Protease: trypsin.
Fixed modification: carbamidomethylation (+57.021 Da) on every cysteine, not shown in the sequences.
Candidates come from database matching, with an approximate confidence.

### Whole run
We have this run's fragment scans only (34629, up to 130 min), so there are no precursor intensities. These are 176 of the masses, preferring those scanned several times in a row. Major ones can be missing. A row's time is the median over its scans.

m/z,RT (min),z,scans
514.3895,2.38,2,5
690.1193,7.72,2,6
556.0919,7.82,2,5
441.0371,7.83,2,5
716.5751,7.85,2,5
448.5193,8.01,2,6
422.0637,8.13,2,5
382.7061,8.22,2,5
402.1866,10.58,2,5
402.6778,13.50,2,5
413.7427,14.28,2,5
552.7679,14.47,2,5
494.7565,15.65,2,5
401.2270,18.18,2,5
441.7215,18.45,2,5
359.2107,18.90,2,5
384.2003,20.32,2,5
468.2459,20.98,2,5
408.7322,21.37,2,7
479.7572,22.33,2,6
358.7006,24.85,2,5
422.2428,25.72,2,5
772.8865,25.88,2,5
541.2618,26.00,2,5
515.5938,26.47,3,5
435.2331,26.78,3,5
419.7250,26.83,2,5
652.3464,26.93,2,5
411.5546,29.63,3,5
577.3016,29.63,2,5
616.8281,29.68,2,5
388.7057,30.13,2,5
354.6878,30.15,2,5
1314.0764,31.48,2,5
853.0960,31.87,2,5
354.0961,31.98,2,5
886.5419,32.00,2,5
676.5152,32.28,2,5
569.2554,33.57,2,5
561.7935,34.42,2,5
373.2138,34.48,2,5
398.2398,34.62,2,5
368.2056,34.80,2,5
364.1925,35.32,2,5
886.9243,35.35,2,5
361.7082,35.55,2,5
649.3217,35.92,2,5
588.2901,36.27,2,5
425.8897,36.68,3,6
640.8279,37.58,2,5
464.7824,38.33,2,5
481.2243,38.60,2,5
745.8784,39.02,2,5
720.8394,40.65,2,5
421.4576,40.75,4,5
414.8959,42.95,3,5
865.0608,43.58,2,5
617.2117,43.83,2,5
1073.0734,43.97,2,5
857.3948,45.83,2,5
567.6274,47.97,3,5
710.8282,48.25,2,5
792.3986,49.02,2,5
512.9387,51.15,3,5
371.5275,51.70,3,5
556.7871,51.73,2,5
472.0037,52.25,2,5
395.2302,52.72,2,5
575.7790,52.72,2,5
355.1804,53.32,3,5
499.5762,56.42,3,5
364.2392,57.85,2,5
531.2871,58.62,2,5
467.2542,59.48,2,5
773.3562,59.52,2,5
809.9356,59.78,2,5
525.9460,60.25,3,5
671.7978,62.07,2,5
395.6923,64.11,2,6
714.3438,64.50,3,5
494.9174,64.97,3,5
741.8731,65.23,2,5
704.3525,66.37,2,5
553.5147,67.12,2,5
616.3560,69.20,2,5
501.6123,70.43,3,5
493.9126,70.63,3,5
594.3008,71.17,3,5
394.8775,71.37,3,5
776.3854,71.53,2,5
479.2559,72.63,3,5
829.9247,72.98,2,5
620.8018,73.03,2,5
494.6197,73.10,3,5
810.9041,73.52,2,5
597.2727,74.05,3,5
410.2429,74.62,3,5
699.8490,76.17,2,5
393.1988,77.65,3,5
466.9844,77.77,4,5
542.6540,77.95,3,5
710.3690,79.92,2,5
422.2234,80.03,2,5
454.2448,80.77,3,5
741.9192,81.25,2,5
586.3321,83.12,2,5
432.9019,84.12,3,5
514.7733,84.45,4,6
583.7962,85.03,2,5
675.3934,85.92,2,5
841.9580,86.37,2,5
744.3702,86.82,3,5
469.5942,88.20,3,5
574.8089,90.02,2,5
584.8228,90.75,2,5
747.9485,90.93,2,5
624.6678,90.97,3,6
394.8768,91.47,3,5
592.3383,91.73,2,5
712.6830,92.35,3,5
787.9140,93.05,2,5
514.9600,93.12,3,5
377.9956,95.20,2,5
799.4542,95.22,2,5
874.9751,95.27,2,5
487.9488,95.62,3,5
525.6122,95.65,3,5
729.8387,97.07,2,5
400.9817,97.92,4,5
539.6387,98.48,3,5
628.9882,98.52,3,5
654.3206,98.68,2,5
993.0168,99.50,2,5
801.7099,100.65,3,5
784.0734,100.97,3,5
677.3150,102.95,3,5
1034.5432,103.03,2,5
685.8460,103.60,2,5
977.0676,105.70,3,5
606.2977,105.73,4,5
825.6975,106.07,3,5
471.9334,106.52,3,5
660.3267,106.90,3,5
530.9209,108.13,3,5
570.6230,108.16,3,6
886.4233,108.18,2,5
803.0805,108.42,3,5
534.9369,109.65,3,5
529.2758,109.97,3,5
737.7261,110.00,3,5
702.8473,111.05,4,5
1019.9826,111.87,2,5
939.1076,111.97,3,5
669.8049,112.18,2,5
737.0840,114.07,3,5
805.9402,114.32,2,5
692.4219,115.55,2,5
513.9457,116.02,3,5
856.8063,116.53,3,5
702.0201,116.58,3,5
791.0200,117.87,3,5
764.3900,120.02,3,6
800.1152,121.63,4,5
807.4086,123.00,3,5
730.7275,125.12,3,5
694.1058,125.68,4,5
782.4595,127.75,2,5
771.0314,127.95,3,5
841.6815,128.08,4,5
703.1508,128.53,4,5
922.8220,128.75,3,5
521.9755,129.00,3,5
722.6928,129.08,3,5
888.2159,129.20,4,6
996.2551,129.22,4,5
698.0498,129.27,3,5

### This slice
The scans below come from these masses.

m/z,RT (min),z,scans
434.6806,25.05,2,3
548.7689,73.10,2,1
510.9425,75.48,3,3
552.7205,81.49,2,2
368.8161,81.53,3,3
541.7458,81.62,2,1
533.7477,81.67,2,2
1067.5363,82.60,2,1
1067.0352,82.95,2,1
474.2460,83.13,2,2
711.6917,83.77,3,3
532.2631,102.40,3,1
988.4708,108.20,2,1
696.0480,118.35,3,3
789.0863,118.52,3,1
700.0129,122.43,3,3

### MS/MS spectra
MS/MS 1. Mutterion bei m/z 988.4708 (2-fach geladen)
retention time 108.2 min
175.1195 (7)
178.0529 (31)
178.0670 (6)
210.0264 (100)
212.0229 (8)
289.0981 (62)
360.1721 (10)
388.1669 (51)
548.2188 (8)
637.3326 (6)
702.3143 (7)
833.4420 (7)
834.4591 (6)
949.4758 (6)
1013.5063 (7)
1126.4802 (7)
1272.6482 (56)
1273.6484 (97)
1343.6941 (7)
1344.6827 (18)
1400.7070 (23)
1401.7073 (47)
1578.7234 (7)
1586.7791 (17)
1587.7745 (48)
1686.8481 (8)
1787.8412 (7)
Possible peptides: {"CQVWGAPN[+0.9840]LDTTELVDR isolated at M+1": "likely", "CQVWGAPNLDTTELVDR isolated at M+2": "unlikely"}
The extra dalton could be deamidation or an isotope peak.
Explained peaks, assuming the first: 175.1195 = y1, 289.0981 = b2, 360.1721 = a3, 388.1669 = b3, 637.3326 = y11++, 702.3143 = b6, 833.4420 = y7, 1273.6484 = y11, 1344.6827 = y12, 1401.7073 = y13, 1587.7745 = y14, 1686.8481 = y15

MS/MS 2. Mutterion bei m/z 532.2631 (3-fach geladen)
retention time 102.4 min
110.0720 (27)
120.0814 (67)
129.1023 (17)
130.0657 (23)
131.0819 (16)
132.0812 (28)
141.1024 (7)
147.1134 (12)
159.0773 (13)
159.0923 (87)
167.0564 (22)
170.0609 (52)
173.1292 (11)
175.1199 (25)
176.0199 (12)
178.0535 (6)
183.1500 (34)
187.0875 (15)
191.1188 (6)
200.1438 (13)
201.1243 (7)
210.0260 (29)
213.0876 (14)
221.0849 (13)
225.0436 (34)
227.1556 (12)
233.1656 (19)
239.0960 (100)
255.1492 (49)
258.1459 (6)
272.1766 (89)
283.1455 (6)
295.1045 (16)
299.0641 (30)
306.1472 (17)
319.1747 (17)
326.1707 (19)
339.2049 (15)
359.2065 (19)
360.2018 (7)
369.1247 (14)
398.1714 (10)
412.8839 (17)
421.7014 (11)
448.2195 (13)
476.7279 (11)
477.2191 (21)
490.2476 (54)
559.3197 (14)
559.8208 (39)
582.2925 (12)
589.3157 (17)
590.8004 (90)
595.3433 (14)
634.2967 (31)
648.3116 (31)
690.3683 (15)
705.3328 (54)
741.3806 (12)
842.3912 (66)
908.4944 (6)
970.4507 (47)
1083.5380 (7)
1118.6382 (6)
Possible peptides: {"WIDPIQHAWEGSR": "confident"}
Explained peaks: 110.0720 = immonium H, 159.0923 = immonium W, 175.1199 = y1, 272.1766 = a2, 319.1747 = y3, 326.1707 = int IDP, 339.2049 = int PIQ, 421.7014 = y7++, 448.2195 = y4, 476.7279 = y8-H2O++, 477.2191 = y8-NH3++, 582.2925 = y10-NH3++, 590.8004 = y10++, 634.2967 = y5, 648.3116 = y11++, 705.3328 = y6, 842.3912 = y7, 970.4507 = y8, 1083.5380 = y9

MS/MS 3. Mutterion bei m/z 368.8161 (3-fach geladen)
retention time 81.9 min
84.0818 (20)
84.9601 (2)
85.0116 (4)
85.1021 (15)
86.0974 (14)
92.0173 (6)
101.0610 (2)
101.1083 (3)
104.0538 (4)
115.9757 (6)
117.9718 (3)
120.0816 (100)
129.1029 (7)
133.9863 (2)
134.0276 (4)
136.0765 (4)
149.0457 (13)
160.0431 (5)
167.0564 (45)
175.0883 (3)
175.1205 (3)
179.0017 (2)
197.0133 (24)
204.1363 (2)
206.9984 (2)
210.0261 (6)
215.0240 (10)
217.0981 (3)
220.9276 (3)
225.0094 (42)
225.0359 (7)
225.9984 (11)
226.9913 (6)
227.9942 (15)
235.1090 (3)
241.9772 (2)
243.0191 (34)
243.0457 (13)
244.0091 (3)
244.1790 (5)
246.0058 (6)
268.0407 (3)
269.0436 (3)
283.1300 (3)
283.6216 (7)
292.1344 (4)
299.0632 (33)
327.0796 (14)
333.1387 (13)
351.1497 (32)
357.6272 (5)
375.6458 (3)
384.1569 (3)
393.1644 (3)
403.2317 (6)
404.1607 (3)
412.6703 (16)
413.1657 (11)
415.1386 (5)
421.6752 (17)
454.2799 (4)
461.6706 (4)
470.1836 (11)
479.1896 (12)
Possible peptides: unidentified

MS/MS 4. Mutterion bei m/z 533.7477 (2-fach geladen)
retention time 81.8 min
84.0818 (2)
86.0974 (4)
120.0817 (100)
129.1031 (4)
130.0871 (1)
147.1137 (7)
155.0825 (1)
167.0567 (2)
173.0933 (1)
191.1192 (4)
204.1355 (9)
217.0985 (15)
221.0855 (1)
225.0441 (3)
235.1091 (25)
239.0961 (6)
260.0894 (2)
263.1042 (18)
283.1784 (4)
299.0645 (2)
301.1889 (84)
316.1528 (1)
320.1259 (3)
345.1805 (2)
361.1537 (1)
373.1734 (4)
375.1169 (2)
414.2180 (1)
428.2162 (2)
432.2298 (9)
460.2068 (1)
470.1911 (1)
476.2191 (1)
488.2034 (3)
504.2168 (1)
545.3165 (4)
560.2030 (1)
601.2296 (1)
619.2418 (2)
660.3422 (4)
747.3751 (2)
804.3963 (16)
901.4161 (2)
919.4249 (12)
Possible peptides: {"FDGSDLMPGK": "confident"}
Explained peaks: 84.0818 = immonium K-NH3, 86.0974 = immonium L/I, 120.0817 = immonium F, 129.1031 = y1-H2O, 130.0871 = y1-NH3, 147.1137 = y1, 155.0825 = int PG, 204.1355 = y2, 235.1091 = a2, 260.0894 = int DGS, 263.1042 = b2, 283.1784 = y3-H2O, 301.1889 = y3, 316.1528 = int SDL, 320.1259 = b3, 373.1734 = int GSDL, 375.1169 = int DGSD, 414.2180 = y4-H2O, 432.2298 = y4, 545.3165 = y5, 660.3422 = y6, 747.3751 = y7, 804.3963 = y8, 901.4161 = y9-H2O, 919.4249 = y9

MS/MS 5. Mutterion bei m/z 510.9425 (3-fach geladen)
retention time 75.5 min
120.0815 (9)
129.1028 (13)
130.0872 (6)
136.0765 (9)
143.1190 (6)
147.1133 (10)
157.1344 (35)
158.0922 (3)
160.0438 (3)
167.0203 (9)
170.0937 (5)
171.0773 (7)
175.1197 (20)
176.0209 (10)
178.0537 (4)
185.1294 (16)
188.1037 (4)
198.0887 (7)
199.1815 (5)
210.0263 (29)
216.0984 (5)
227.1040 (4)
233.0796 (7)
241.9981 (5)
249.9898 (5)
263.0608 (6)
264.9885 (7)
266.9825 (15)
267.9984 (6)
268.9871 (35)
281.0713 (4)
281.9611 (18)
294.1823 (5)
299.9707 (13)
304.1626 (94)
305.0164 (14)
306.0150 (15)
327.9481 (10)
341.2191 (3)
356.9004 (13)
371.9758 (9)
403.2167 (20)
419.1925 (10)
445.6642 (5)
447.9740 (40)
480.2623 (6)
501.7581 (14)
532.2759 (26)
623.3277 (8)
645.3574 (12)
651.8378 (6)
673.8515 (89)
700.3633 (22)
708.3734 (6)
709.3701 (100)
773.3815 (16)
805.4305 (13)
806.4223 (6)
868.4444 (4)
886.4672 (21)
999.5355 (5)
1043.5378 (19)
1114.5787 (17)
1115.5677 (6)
Possible peptides: {"IATSRDELIIDER": "possible", "IATSRDELILDER": "possible"}
The I/L forms fit the peaks equally well.
Explained peaks, assuming the first: 157.1344 = a2, 158.0922 = y1-NH3, 175.1197 = y1, 185.1294 = b2, 304.1626 = y2, 419.1925 = y3, 501.7581 = y8++, 532.2759 = y4, 623.3277 = y10++, 645.3574 = y5, 673.8515 = y11++, 700.3633 = y12-H2O++, 709.3701 = y12++, 773.3815 = b7, 886.4672 = b8

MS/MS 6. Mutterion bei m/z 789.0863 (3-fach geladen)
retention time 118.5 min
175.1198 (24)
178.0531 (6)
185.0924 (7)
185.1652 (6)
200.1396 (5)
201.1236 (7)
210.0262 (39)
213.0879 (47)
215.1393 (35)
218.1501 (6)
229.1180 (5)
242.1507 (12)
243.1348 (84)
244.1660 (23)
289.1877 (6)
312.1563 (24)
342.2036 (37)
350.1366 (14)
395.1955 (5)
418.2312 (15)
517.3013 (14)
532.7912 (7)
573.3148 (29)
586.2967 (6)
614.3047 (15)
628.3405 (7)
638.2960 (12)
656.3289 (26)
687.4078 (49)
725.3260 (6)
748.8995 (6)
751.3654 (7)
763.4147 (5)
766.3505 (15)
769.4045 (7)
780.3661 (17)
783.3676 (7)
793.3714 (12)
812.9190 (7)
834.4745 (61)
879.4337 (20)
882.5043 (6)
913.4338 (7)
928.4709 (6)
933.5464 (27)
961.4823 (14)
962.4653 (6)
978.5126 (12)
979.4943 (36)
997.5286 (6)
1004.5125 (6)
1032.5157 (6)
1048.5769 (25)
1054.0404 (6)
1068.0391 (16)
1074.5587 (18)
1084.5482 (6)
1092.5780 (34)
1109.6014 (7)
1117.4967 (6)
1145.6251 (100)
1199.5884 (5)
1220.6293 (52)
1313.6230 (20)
Possible peptides: {"LEVIGNHDTLQPDVFGLVEAAK": "confident"}
Explained peaks: 185.0924 = int PD-CO, 200.1396 = y2-H2O, 201.1236 = y2-NH3, 213.0879 = int PD, 215.1393 = a2, 218.1501 = y2, 229.1180 = int EV, 242.1507 = int LQ, 243.1348 = b2, 289.1877 = y3, 312.1563 = int PDV, 342.2036 = b3, 418.2312 = y4, 517.3013 = y5, 573.3148 = y11++, 628.3405 = y12-H2O++, 687.4078 = y7, 763.4147 = b7, 834.4745 = y8, 933.5464 = y9, 961.4823 = b9-H2O, 962.4653 = b9-NH3, 979.4943 = b9, 1048.5769 = y10, 1074.5587 = b20++, 1092.5780 = b10, 1145.6251 = y11, 1220.6293 = b11

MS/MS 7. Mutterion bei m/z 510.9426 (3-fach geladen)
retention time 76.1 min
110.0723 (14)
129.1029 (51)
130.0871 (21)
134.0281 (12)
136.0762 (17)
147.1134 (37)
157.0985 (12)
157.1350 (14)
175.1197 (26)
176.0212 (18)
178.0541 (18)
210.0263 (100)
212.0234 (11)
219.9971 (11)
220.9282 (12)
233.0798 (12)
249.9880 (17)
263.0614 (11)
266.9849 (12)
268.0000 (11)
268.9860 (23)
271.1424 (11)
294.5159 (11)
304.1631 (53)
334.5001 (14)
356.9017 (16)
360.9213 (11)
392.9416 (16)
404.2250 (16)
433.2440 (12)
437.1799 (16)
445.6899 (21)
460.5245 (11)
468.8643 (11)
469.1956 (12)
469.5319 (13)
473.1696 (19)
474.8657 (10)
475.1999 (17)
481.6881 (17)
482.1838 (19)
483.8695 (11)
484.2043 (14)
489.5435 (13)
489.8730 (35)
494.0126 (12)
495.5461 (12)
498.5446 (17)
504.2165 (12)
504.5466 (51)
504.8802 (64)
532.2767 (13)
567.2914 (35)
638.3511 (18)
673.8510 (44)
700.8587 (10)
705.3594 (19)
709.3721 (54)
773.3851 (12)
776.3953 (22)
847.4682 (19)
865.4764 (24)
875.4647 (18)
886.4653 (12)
Possible peptides: {"IATSRDELIIDER": "possible", "IATSRDELILDER": "possible"}
The I/L forms fit the peaks equally well.
Explained peaks, assuming the first: 157.1350 = a2, 175.1197 = y1, 304.1631 = y2, 532.2767 = y4, 673.8510 = y11++, 700.8587 = y12-NH3++, 709.3721 = y12++, 773.3851 = b7, 886.4653 = b8

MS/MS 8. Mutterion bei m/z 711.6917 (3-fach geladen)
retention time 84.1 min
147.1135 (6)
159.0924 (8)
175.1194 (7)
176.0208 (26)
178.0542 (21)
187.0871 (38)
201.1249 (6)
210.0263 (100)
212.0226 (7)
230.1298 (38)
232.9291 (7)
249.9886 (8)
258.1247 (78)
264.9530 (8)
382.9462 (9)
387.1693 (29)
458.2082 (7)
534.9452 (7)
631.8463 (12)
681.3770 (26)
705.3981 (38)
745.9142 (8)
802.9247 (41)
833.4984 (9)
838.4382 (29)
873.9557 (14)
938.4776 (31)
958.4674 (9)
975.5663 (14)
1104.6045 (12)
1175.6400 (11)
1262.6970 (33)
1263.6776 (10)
Possible peptides: {"AWEAAGGEVSAEAAKPAAATFK": "confident"}
Explained peaks: 147.1135 = y1, 159.0924 = immonium W, 230.1298 = a2, 258.1247 = b2, 387.1693 = b3, 458.2082 = b4, 631.8463 = y13++, 681.3770 = y14++, 705.3981 = y7, 802.9247 = y17++, 833.4984 = y8, 838.4382 = y18++, 873.9557 = y19++, 938.4776 = y20++, 975.5663 = y10, 1104.6045 = y11, 1175.6400 = y12, 1262.6970 = y13

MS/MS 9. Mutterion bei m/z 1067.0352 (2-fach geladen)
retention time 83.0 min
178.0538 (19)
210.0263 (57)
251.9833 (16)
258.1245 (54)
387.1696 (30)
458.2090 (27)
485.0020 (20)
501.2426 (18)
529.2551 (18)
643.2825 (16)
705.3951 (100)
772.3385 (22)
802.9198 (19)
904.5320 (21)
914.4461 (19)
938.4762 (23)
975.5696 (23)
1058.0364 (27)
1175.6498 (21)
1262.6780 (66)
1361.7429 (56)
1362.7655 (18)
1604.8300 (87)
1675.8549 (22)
Same neutral mass as scan 8, in a different charge state. Shared peaks include that scan's b3, b4, y7, y10, y12, y13, y17++ and y20++.
Possible peptides: {"AWEAAGGEVSAEAAKPAAATFK": "confident"}
Explained peaks: 258.1245 = b2, 387.1696 = b3, 458.2090 = b4, 643.2825 = b7, 705.3951 = y7, 772.3385 = b8, 802.9198 = y17++, 904.5320 = y9, 938.4762 = y20++, 975.5696 = y10, 1058.0364 = p-H2O++, 1175.6498 = y12, 1262.6780 = y13, 1361.7429 = y14, 1604.8300 = y17, 1675.8549 = y18

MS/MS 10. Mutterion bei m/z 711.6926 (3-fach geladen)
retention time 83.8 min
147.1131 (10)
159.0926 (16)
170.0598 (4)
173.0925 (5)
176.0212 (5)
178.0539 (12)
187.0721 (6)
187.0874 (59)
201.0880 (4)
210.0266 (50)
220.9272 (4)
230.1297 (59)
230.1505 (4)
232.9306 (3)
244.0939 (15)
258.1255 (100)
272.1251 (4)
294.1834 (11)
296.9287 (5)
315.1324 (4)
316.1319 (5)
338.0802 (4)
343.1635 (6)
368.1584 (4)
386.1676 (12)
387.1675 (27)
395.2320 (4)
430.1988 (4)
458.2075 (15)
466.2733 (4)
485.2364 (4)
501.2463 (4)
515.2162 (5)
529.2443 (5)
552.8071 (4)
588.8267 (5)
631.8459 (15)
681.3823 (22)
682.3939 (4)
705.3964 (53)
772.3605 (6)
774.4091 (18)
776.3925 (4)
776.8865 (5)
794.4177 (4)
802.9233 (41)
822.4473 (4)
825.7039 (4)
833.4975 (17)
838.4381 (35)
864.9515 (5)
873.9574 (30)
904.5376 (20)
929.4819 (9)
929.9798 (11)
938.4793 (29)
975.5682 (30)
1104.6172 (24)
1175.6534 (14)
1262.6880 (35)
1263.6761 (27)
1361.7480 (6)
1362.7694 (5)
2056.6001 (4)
Same neutral mass as scan 9, at another charge. Recurring here: that scan's y7, y9, y10, y12, y13, y14, y17++ and y20++.
Possible peptides: {"AWEAAGGEVSAEAAKPAAATFK": "confident"}
Explained peaks: 147.1131 = y1, 159.0926 = immonium W, 173.0925 = int AT, 187.0721 = int GE, 201.0880 = int EA, 230.1297 = a2, 244.0939 = int GGE, 258.1255 = b2, 272.1251 = int EAA, 294.1834 = y2, 315.1324 = int AGGE, 316.1319 = int WE, 343.1635 = int GGEV, 387.1675 = b3, 395.2320 = y3, 458.2075 = b4, 466.2733 = y4, 501.2463 = a5, 529.2443 = b5, 552.8071 = y11++, 631.8459 = y13++, 681.3823 = y14++, 705.3964 = y7, 774.4091 = y16++, 794.4177 = y17-NH3++, 802.9233 = y17++, 833.4975 = y8, 838.4381 = y18++, 864.9515 = y19-H2O++, 873.9574 = y19++, 904.5376 = y9, 929.4819 = y20-H2O++, 929.9798 = y20-NH3++, 938.4793 = y20++, 975.5682 = y10, 1104.6172 = y11, 1175.6534 = y12, 1262.6880 = y13, 1361.7480 = y14

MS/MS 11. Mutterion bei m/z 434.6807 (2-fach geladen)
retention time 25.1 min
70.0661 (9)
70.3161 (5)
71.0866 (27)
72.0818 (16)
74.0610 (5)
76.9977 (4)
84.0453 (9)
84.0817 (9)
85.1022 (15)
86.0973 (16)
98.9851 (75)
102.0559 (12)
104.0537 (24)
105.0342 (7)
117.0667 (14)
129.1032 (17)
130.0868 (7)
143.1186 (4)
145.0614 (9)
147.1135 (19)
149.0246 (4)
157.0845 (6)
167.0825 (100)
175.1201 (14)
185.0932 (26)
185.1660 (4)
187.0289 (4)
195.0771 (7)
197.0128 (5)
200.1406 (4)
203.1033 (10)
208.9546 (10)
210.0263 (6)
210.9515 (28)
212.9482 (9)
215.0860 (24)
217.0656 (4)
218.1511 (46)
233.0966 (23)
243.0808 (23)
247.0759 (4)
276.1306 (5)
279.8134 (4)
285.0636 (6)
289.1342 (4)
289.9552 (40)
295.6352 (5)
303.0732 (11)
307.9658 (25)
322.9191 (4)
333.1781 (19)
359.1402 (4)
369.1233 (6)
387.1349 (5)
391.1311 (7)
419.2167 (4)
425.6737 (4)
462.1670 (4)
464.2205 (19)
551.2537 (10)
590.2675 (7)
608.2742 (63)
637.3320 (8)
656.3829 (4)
Possible peptides: {"EMGSMDAK": "confident"}
Explained peaks: 84.0453 = immonium E-H2O, 84.0817 = immonium K-NH3, 102.0559 = a1, 104.0537 = immonium M, 129.1032 = y1-H2O, 130.0868 = y1-NH3, 147.1135 = y1, 200.1406 = y2-H2O, 218.1511 = y2, 233.0966 = a2, 243.0808 = b2-H2O, 276.1306 = y5++, 295.6352 = y6-H2O++, 333.1781 = y3, 387.1349 = b4-H2O, 391.1311 = int GSMD, 425.6737 = p-H2O++, 464.2205 = y4, 551.2537 = y5, 590.2675 = y6-H2O, 608.2742 = y6

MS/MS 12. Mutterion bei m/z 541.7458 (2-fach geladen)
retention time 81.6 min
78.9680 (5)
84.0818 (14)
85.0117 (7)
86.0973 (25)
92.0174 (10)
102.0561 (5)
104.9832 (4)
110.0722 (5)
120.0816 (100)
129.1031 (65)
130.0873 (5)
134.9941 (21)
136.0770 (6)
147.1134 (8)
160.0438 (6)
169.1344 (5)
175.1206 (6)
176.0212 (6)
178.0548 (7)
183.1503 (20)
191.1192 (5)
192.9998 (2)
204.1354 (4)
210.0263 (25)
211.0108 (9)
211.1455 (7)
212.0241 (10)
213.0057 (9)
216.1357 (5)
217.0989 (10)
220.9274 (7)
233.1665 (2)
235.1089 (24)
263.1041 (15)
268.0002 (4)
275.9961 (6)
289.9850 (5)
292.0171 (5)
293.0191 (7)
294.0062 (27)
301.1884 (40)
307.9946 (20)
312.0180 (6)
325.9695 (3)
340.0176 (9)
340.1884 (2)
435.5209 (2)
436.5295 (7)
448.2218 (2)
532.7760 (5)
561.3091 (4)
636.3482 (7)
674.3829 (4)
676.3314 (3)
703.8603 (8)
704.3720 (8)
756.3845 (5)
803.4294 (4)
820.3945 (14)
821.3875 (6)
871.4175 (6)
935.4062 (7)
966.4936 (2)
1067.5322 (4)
Compared with scan 4, the neutral mass is about 16.00 Da heavier. Shared peaks include that scan's b2, y1, y2 and y3. Shifted by that mass: that scan's y4 to 448.2218, y5 to 561.3091, y6 to 676.3314, y8 to 820.3945.
Possible peptides: {"FDGSDLM[+15.9949]PGK": "confident"}
Explained peaks: 84.0818 = immonium K-NH3, 86.0973 = immonium L/I, 120.0816 = immonium F, 129.1031 = y1-H2O, 130.0873 = y1-NH3, 147.1134 = y1, 204.1354 = y2, 235.1089 = a2, 263.1041 = b2, 301.1884 = y3, 448.2218 = y4, 561.3091 = y5, 676.3314 = y6, 820.3945 = y8, 871.4175 = y9-CH4SO

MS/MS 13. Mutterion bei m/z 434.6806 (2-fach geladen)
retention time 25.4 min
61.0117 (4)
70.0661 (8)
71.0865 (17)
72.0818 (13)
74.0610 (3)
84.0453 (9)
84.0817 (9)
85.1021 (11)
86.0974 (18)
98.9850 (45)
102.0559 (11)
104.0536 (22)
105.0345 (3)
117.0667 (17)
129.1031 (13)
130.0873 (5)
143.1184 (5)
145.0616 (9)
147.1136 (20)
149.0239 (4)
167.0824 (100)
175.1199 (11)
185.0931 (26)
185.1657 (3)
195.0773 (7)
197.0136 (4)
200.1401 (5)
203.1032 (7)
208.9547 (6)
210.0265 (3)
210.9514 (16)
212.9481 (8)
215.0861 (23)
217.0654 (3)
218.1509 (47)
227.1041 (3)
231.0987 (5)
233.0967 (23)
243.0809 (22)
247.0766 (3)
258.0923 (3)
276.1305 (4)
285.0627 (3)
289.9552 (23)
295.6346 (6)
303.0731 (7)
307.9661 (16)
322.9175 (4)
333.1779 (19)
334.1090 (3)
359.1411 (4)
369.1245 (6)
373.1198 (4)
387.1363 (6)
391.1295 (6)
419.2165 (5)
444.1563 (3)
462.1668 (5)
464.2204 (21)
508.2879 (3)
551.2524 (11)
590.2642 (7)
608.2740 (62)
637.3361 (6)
The same precursor as scan 11 and at about the same time. The peaks in common include scan 11's y1, y2, y3, y4, y5, y5++ and y6.
Possible peptides: {"EMGSMDAK": "confident"}
Explained peaks: 84.0453 = immonium E-H2O, 84.0817 = immonium K-NH3, 102.0559 = a1, 104.0536 = immonium M, 129.1031 = y1-H2O, 130.0873 = y1-NH3, 147.1136 = y1, 200.1401 = y2-H2O, 218.1509 = y2, 233.0967 = a2, 243.0809 = b2-H2O, 276.1305 = y5++, 295.6346 = y6-H2O++, 333.1779 = y3, 334.1090 = int SMD, 387.1363 = b4-H2O, 391.1295 = int GSMD, 464.2204 = y4, 551.2524 = y5, 590.2642 = y6-H2O, 608.2740 = y6

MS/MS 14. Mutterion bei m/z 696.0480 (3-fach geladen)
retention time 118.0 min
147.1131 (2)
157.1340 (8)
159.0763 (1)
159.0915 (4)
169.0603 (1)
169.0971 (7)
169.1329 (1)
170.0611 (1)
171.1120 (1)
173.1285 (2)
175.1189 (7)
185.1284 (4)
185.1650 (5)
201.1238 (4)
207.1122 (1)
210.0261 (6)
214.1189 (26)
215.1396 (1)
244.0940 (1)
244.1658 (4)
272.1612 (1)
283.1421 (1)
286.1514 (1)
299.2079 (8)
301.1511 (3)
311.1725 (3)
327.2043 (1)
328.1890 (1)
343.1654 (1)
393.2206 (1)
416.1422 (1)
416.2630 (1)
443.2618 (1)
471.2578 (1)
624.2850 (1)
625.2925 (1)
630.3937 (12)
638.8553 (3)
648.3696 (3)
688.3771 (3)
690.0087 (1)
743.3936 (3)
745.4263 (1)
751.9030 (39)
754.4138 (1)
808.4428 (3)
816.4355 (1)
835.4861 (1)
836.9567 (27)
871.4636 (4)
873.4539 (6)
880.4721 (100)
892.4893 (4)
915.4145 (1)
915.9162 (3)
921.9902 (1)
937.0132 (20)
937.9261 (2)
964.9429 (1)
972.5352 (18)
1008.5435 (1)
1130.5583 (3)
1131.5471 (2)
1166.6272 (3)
Possible peptides: {"AAAISGIPEREVFDTILQR": "confident"}
Explained peaks: 157.1340 = int AI-CO, 171.1120 = int GI, 173.1285 = int IS-CO, 175.1189 = y1, 185.1284 = int AI, 201.1238 = int IS, 214.1189 = b3, 215.1396 = int TI, 272.1612 = int AIS, 286.1514 = y2-NH3, 299.2079 = a4, 327.2043 = b4, 416.2630 = y3, 443.2618 = a6, 471.2578 = b6, 630.3937 = y5, 638.8553 = y10++, 743.3936 = y12-NH3++, 745.4263 = y6, 751.9030 = y12++, 808.4428 = y13++, 836.9567 = y14++, 871.4636 = y15-H2O++, 880.4721 = y15++, 892.4893 = y7, 937.0132 = y16++, 972.5352 = y17++

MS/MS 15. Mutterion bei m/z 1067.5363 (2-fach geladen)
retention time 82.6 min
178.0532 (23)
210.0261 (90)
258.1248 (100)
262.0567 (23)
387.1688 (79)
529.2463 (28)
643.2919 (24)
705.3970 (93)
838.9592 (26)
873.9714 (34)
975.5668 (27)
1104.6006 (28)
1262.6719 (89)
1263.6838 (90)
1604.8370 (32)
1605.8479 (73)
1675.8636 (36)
Possible peptides: {"AWEAAGGEVSAEAAKPAAATFK isolated at M+1": "probable"}
Explained peaks: 258.1248 = b2, 387.1688 = b3, 529.2463 = b5, 643.2919 = b7, 705.3970 = y7, 873.9714 = y19++, 975.5668 = y10, 1104.6006 = y11, 1262.6719 = y13, 1263.6838 = y13 isotope, 1604.8370 = y17, 1605.8479 = y17 isotope, 1675.8636 = y18

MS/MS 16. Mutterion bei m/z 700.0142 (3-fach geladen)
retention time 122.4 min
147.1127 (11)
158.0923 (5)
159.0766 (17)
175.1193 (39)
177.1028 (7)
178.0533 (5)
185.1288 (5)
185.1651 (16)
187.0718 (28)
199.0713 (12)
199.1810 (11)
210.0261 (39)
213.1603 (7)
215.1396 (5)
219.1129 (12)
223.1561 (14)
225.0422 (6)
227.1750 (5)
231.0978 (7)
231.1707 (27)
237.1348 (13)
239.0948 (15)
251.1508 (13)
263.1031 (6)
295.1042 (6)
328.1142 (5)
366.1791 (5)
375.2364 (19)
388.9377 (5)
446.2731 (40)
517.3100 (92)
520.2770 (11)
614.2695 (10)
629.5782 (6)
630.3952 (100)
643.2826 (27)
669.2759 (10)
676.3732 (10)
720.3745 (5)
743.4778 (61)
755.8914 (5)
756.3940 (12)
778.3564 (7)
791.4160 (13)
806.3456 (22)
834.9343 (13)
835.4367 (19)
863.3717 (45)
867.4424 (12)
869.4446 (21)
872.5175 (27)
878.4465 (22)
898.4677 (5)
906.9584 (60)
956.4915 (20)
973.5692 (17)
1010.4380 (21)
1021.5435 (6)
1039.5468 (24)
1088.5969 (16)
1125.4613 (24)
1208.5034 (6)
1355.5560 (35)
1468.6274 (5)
Possible peptides: {"HIYDNYGFDTEILAASIR": "confident"}
Explained peaks: 158.0923 = y1-NH3, 159.0766 = int AS, 175.1193 = y1, 185.1288 = int LA, 199.1810 = int IL-CO, 223.1561 = a2, 227.1750 = int IL, 231.0978 = int TE, 251.1508 = b2, 263.1031 = int FD, 375.2364 = y3, 446.2731 = y4, 517.3100 = y5, 630.3952 = y6, 643.2826 = b5, 669.2759 = b11-H2O++, 743.4778 = y7, 778.3564 = a6, 806.3456 = b6, 863.3717 = b7, 872.5175 = y8, 973.5692 = y9, 1010.4380 = b8, 1088.5969 = y10, 1125.4613 = b9, 1208.5034 = b10-H2O, 1355.5560 = b11, 1468.6274 = b12

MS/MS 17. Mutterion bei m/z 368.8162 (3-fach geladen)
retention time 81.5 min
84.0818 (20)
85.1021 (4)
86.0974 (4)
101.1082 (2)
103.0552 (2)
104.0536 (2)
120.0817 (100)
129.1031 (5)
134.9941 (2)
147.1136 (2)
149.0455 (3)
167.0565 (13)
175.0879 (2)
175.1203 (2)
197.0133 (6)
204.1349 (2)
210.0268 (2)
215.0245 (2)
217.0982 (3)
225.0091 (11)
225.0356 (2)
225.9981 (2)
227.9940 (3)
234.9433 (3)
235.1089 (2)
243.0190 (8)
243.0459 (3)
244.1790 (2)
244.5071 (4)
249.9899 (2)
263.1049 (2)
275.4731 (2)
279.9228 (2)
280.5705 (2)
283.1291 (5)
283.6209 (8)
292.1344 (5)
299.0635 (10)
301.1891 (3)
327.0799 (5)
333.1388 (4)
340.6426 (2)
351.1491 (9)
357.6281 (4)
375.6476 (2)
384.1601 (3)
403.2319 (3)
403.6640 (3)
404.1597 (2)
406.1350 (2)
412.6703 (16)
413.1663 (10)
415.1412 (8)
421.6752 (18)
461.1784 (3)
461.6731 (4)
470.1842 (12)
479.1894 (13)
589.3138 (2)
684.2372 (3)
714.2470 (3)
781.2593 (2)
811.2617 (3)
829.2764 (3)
Against scan 4, this peptide measures about 37.95 Da heavier. Recurring here: that scan's b2, y1, y2 and y3.
Possible peptides: {"FDGSDLMPGK with a calcium ion in place of two protons (+37.947 Da); the site is not settled": "probable"}
Explained peaks: 84.0818 = immonium K-NH3, 86.0974 = immonium L/I, 101.1082 = immonium K, 104.0536 = immonium M, 120.0817 = immonium F, 129.1031 = y1-H2O, 147.1136 = y1, 204.1349 = y2, 235.1089 = a2, 263.1049 = b2, 292.1344 = a3, 301.1891 = y3, 340.6426 = y6-H2O++, 384.1601 = y7-H2O++, 412.6703 = y8-H2O++, 413.1663 = y8-NH3++, 421.6752 = y8++, 470.1842 = y9-H2O++, 479.1894 = y9++

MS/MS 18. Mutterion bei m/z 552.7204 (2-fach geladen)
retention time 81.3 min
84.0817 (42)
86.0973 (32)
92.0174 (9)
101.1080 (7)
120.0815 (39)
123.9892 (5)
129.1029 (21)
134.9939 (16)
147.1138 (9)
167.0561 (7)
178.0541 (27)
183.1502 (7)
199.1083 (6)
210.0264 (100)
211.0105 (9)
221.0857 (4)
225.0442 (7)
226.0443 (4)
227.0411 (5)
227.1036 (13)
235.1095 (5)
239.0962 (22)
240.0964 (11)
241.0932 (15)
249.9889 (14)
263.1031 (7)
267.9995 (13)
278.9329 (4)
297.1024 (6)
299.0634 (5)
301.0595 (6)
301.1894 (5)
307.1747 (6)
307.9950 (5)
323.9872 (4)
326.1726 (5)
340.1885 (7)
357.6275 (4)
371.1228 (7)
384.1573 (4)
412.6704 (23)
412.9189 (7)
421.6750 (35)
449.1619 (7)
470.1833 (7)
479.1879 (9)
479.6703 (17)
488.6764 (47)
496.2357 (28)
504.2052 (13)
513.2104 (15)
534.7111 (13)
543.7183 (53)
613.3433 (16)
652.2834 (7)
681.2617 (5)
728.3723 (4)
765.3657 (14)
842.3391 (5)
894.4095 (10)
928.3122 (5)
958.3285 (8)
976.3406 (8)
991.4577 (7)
The same neutral mass and time as scan 17, whose b2, y3, y8++ and y9++ recur. So it is probably the same peptide, though this scan can't settle it alone.
Possible peptides: unidentified

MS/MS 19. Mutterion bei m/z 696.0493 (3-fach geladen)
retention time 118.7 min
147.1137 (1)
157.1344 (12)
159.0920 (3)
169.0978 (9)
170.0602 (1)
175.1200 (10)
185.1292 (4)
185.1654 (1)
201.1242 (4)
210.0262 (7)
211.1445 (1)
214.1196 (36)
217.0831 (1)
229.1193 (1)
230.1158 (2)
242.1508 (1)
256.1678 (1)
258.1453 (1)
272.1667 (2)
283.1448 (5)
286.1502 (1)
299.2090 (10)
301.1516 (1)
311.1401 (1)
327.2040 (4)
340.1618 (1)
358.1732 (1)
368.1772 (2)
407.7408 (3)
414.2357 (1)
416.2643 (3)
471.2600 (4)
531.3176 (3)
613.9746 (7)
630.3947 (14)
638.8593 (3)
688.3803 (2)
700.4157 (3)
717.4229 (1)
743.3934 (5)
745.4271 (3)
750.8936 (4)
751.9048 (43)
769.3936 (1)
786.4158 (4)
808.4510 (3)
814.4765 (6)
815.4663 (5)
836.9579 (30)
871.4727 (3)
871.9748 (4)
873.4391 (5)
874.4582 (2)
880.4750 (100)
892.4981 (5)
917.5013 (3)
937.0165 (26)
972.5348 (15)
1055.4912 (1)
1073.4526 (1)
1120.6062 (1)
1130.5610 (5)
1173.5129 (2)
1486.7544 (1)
The same precursor as scan 14. Recurring here: scan 14's y7, y10++, y12++, y13++, y14++, y15++, y16++ and y17++.
Possible peptides: {"AAAISGIPEREVFDTILQR": "confident"}
Explained peaks: 157.1344 = int AI-CO, 175.1200 = y1, 185.1292 = int AI, 201.1242 = int IS, 211.1445 = int IP, 214.1196 = b3, 217.0831 = int DT, 229.1193 = int EV, 242.1508 = int LQ, 256.1678 = int AAI, 258.1453 = int ISG, 286.1502 = y2-NH3, 299.2090 = a4, 327.2040 = b4, 414.2357 = b5, 416.2643 = y3, 471.2600 = b6, 630.3947 = y5, 638.8593 = y10++, 743.3934 = y12-NH3++, 745.4271 = y6, 751.9048 = y12++, 808.4510 = y13++, 836.9579 = y14++, 871.4727 = y15-H2O++, 871.9748 = y15-H2O++ isotope, 880.4750 = y15++, 892.4981 = y7, 937.0165 = y16++, 972.5348 = y17++, 1120.6062 = y9

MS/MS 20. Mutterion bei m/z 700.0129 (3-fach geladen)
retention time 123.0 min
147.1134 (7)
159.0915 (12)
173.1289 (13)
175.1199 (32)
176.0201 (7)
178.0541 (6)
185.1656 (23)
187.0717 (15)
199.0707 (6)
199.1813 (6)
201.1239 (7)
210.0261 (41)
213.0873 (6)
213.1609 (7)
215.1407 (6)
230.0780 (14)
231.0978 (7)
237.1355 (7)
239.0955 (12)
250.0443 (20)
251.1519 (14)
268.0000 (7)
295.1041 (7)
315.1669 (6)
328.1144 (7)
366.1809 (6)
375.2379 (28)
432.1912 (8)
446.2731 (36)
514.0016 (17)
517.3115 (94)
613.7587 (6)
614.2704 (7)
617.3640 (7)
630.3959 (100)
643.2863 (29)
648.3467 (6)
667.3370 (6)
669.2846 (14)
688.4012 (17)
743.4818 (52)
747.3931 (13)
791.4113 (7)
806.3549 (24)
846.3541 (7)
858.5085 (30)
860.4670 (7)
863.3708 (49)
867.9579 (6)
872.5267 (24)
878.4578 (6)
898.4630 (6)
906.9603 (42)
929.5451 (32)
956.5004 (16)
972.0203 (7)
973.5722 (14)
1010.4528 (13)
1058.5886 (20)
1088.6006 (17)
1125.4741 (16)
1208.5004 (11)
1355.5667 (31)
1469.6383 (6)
The same precursor as scan 16. The peaks in common include scan 16's y3, y4, y5, y6, y7, y8, y9 and y10.
Possible peptides: {"HIYDNYGFDTEILAASIR": "confident"}
Explained peaks: 173.1289 = int SI-CO, 175.1199 = y1, 201.1239 = int SI, 213.0873 = int TE-H2O, 230.0780 = int DN, 231.0978 = int TE, 251.1519 = b2, 375.2379 = y3, 432.1912 = b7++, 446.2731 = y4, 517.3115 = y5, 613.7587 = b10++, 630.3959 = y6, 643.2863 = b5, 669.2846 = b11-H2O++, 743.4818 = y7, 806.3549 = b6, 846.3541 = b7-NH3, 863.3708 = b7, 872.5267 = y8, 973.5722 = y9, 1010.4528 = b8, 1088.6006 = y10, 1125.4741 = b9, 1208.5004 = b10-H2O, 1355.5667 = b11

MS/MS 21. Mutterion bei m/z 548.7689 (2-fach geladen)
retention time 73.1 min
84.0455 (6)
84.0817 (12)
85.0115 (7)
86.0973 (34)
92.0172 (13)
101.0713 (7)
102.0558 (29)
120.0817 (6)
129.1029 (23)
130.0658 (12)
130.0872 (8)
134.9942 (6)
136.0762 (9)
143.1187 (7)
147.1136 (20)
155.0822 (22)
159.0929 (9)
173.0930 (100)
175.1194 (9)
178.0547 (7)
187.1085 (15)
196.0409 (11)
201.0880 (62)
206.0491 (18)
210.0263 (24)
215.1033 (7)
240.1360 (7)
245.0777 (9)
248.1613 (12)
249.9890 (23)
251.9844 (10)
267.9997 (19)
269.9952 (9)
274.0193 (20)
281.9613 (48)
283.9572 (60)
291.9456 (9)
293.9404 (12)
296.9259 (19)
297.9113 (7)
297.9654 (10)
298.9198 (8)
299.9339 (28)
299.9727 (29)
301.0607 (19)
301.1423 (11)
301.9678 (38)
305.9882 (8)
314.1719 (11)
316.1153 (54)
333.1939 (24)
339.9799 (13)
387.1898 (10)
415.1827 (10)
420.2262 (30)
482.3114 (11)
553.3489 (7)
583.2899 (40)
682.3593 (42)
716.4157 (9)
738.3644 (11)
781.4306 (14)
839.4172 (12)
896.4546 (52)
Possible peptides: {"AEDVVYSWK": "confident"}
Explained peaks: 84.0455 = immonium E-H2O, 84.0817 = immonium K-NH3, 102.0558 = immonium E, 129.1029 = y1-H2O, 130.0872 = y1-NH3, 136.0762 = immonium Y, 147.1136 = y1, 159.0929 = immonium W, 173.0930 = a2, 201.0880 = b2, 314.1719 = int DVV, 316.1153 = b3, 333.1939 = y2, 387.1898 = a4, 415.1827 = b4, 420.2262 = y3, 583.2899 = y4, 682.3593 = y5, 781.4306 = y6, 896.4546 = y7

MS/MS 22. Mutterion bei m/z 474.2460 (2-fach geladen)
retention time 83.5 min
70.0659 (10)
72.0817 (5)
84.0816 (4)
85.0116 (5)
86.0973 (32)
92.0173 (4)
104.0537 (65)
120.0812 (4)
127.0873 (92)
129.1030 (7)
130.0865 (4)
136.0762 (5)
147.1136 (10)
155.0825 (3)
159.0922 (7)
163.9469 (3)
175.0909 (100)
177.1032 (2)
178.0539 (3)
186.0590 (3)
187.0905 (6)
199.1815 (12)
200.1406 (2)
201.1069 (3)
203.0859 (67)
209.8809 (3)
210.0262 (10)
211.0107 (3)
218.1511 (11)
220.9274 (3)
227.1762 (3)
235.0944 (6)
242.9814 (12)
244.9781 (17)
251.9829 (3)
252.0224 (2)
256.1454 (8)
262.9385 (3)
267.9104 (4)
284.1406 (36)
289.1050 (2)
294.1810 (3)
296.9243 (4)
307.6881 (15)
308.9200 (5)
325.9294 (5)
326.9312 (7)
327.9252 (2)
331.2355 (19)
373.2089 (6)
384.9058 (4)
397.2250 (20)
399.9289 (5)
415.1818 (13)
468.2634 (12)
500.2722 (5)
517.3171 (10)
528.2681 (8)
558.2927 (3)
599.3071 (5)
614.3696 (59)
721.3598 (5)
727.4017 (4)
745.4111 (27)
Possible peptides: {"AMMPWIAK": "confident"}
Explained peaks: 70.0659 = immonium P, 84.0816 = immonium K-NH3, 86.0973 = immonium L/I, 104.0537 = immonium M, 129.1030 = y1-H2O, 130.0865 = y1-NH3, 147.1136 = y1, 159.0922 = immonium W, 175.0909 = a2, 200.1406 = y2-H2O, 203.0859 = b2, 218.1511 = y2, 256.1454 = int PW-CO, 284.1406 = int PW, 307.6881 = y5++, 331.2355 = y3, 373.2089 = y6++, 397.2250 = int PWI, 415.1818 = int MPW, 468.2634 = int PWIA, 517.3171 = y4, 528.2681 = int MPWI, 614.3696 = y5, 745.4111 = y6

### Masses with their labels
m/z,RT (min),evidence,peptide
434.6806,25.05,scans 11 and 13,EMGSMDAK
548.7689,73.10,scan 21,AEDVVYSWK
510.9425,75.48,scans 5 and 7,IATSRDELIIDER (I or L uncertain)
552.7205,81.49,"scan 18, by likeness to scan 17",FDGSDLMPGK with a calcium ion in place of two protons (+37.947 Da) (unlocalised)
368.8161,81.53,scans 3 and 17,"FDGSDLMPGK, carrying a calcium ion in place of two protons (+37.947 Da) at an undetermined site"
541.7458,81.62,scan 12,FDGSDLM[+15.9949]PGK
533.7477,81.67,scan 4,FDGSDLMPGK
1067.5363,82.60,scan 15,AWEAAGGEVSAEAAKPAAATFK isolated at M+1
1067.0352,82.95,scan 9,AWEAAGGEVSAEAAKPAAATFK
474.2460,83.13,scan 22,AMMPWIAK
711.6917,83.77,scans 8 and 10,AWEAAGGEVSAEAAKPAAATFK
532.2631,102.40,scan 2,WIDPIQHAWEGSR
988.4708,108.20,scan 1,CQVWGAPN[+0.9840]LDTTELVDR isolated at M+1 (uncertain)
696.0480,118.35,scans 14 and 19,AAAISGIPEREVFDTILQR
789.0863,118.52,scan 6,LEVIGNHDTLQPDVFGLVEAAK
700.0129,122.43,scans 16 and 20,HIYDNYGFDTEILAASIR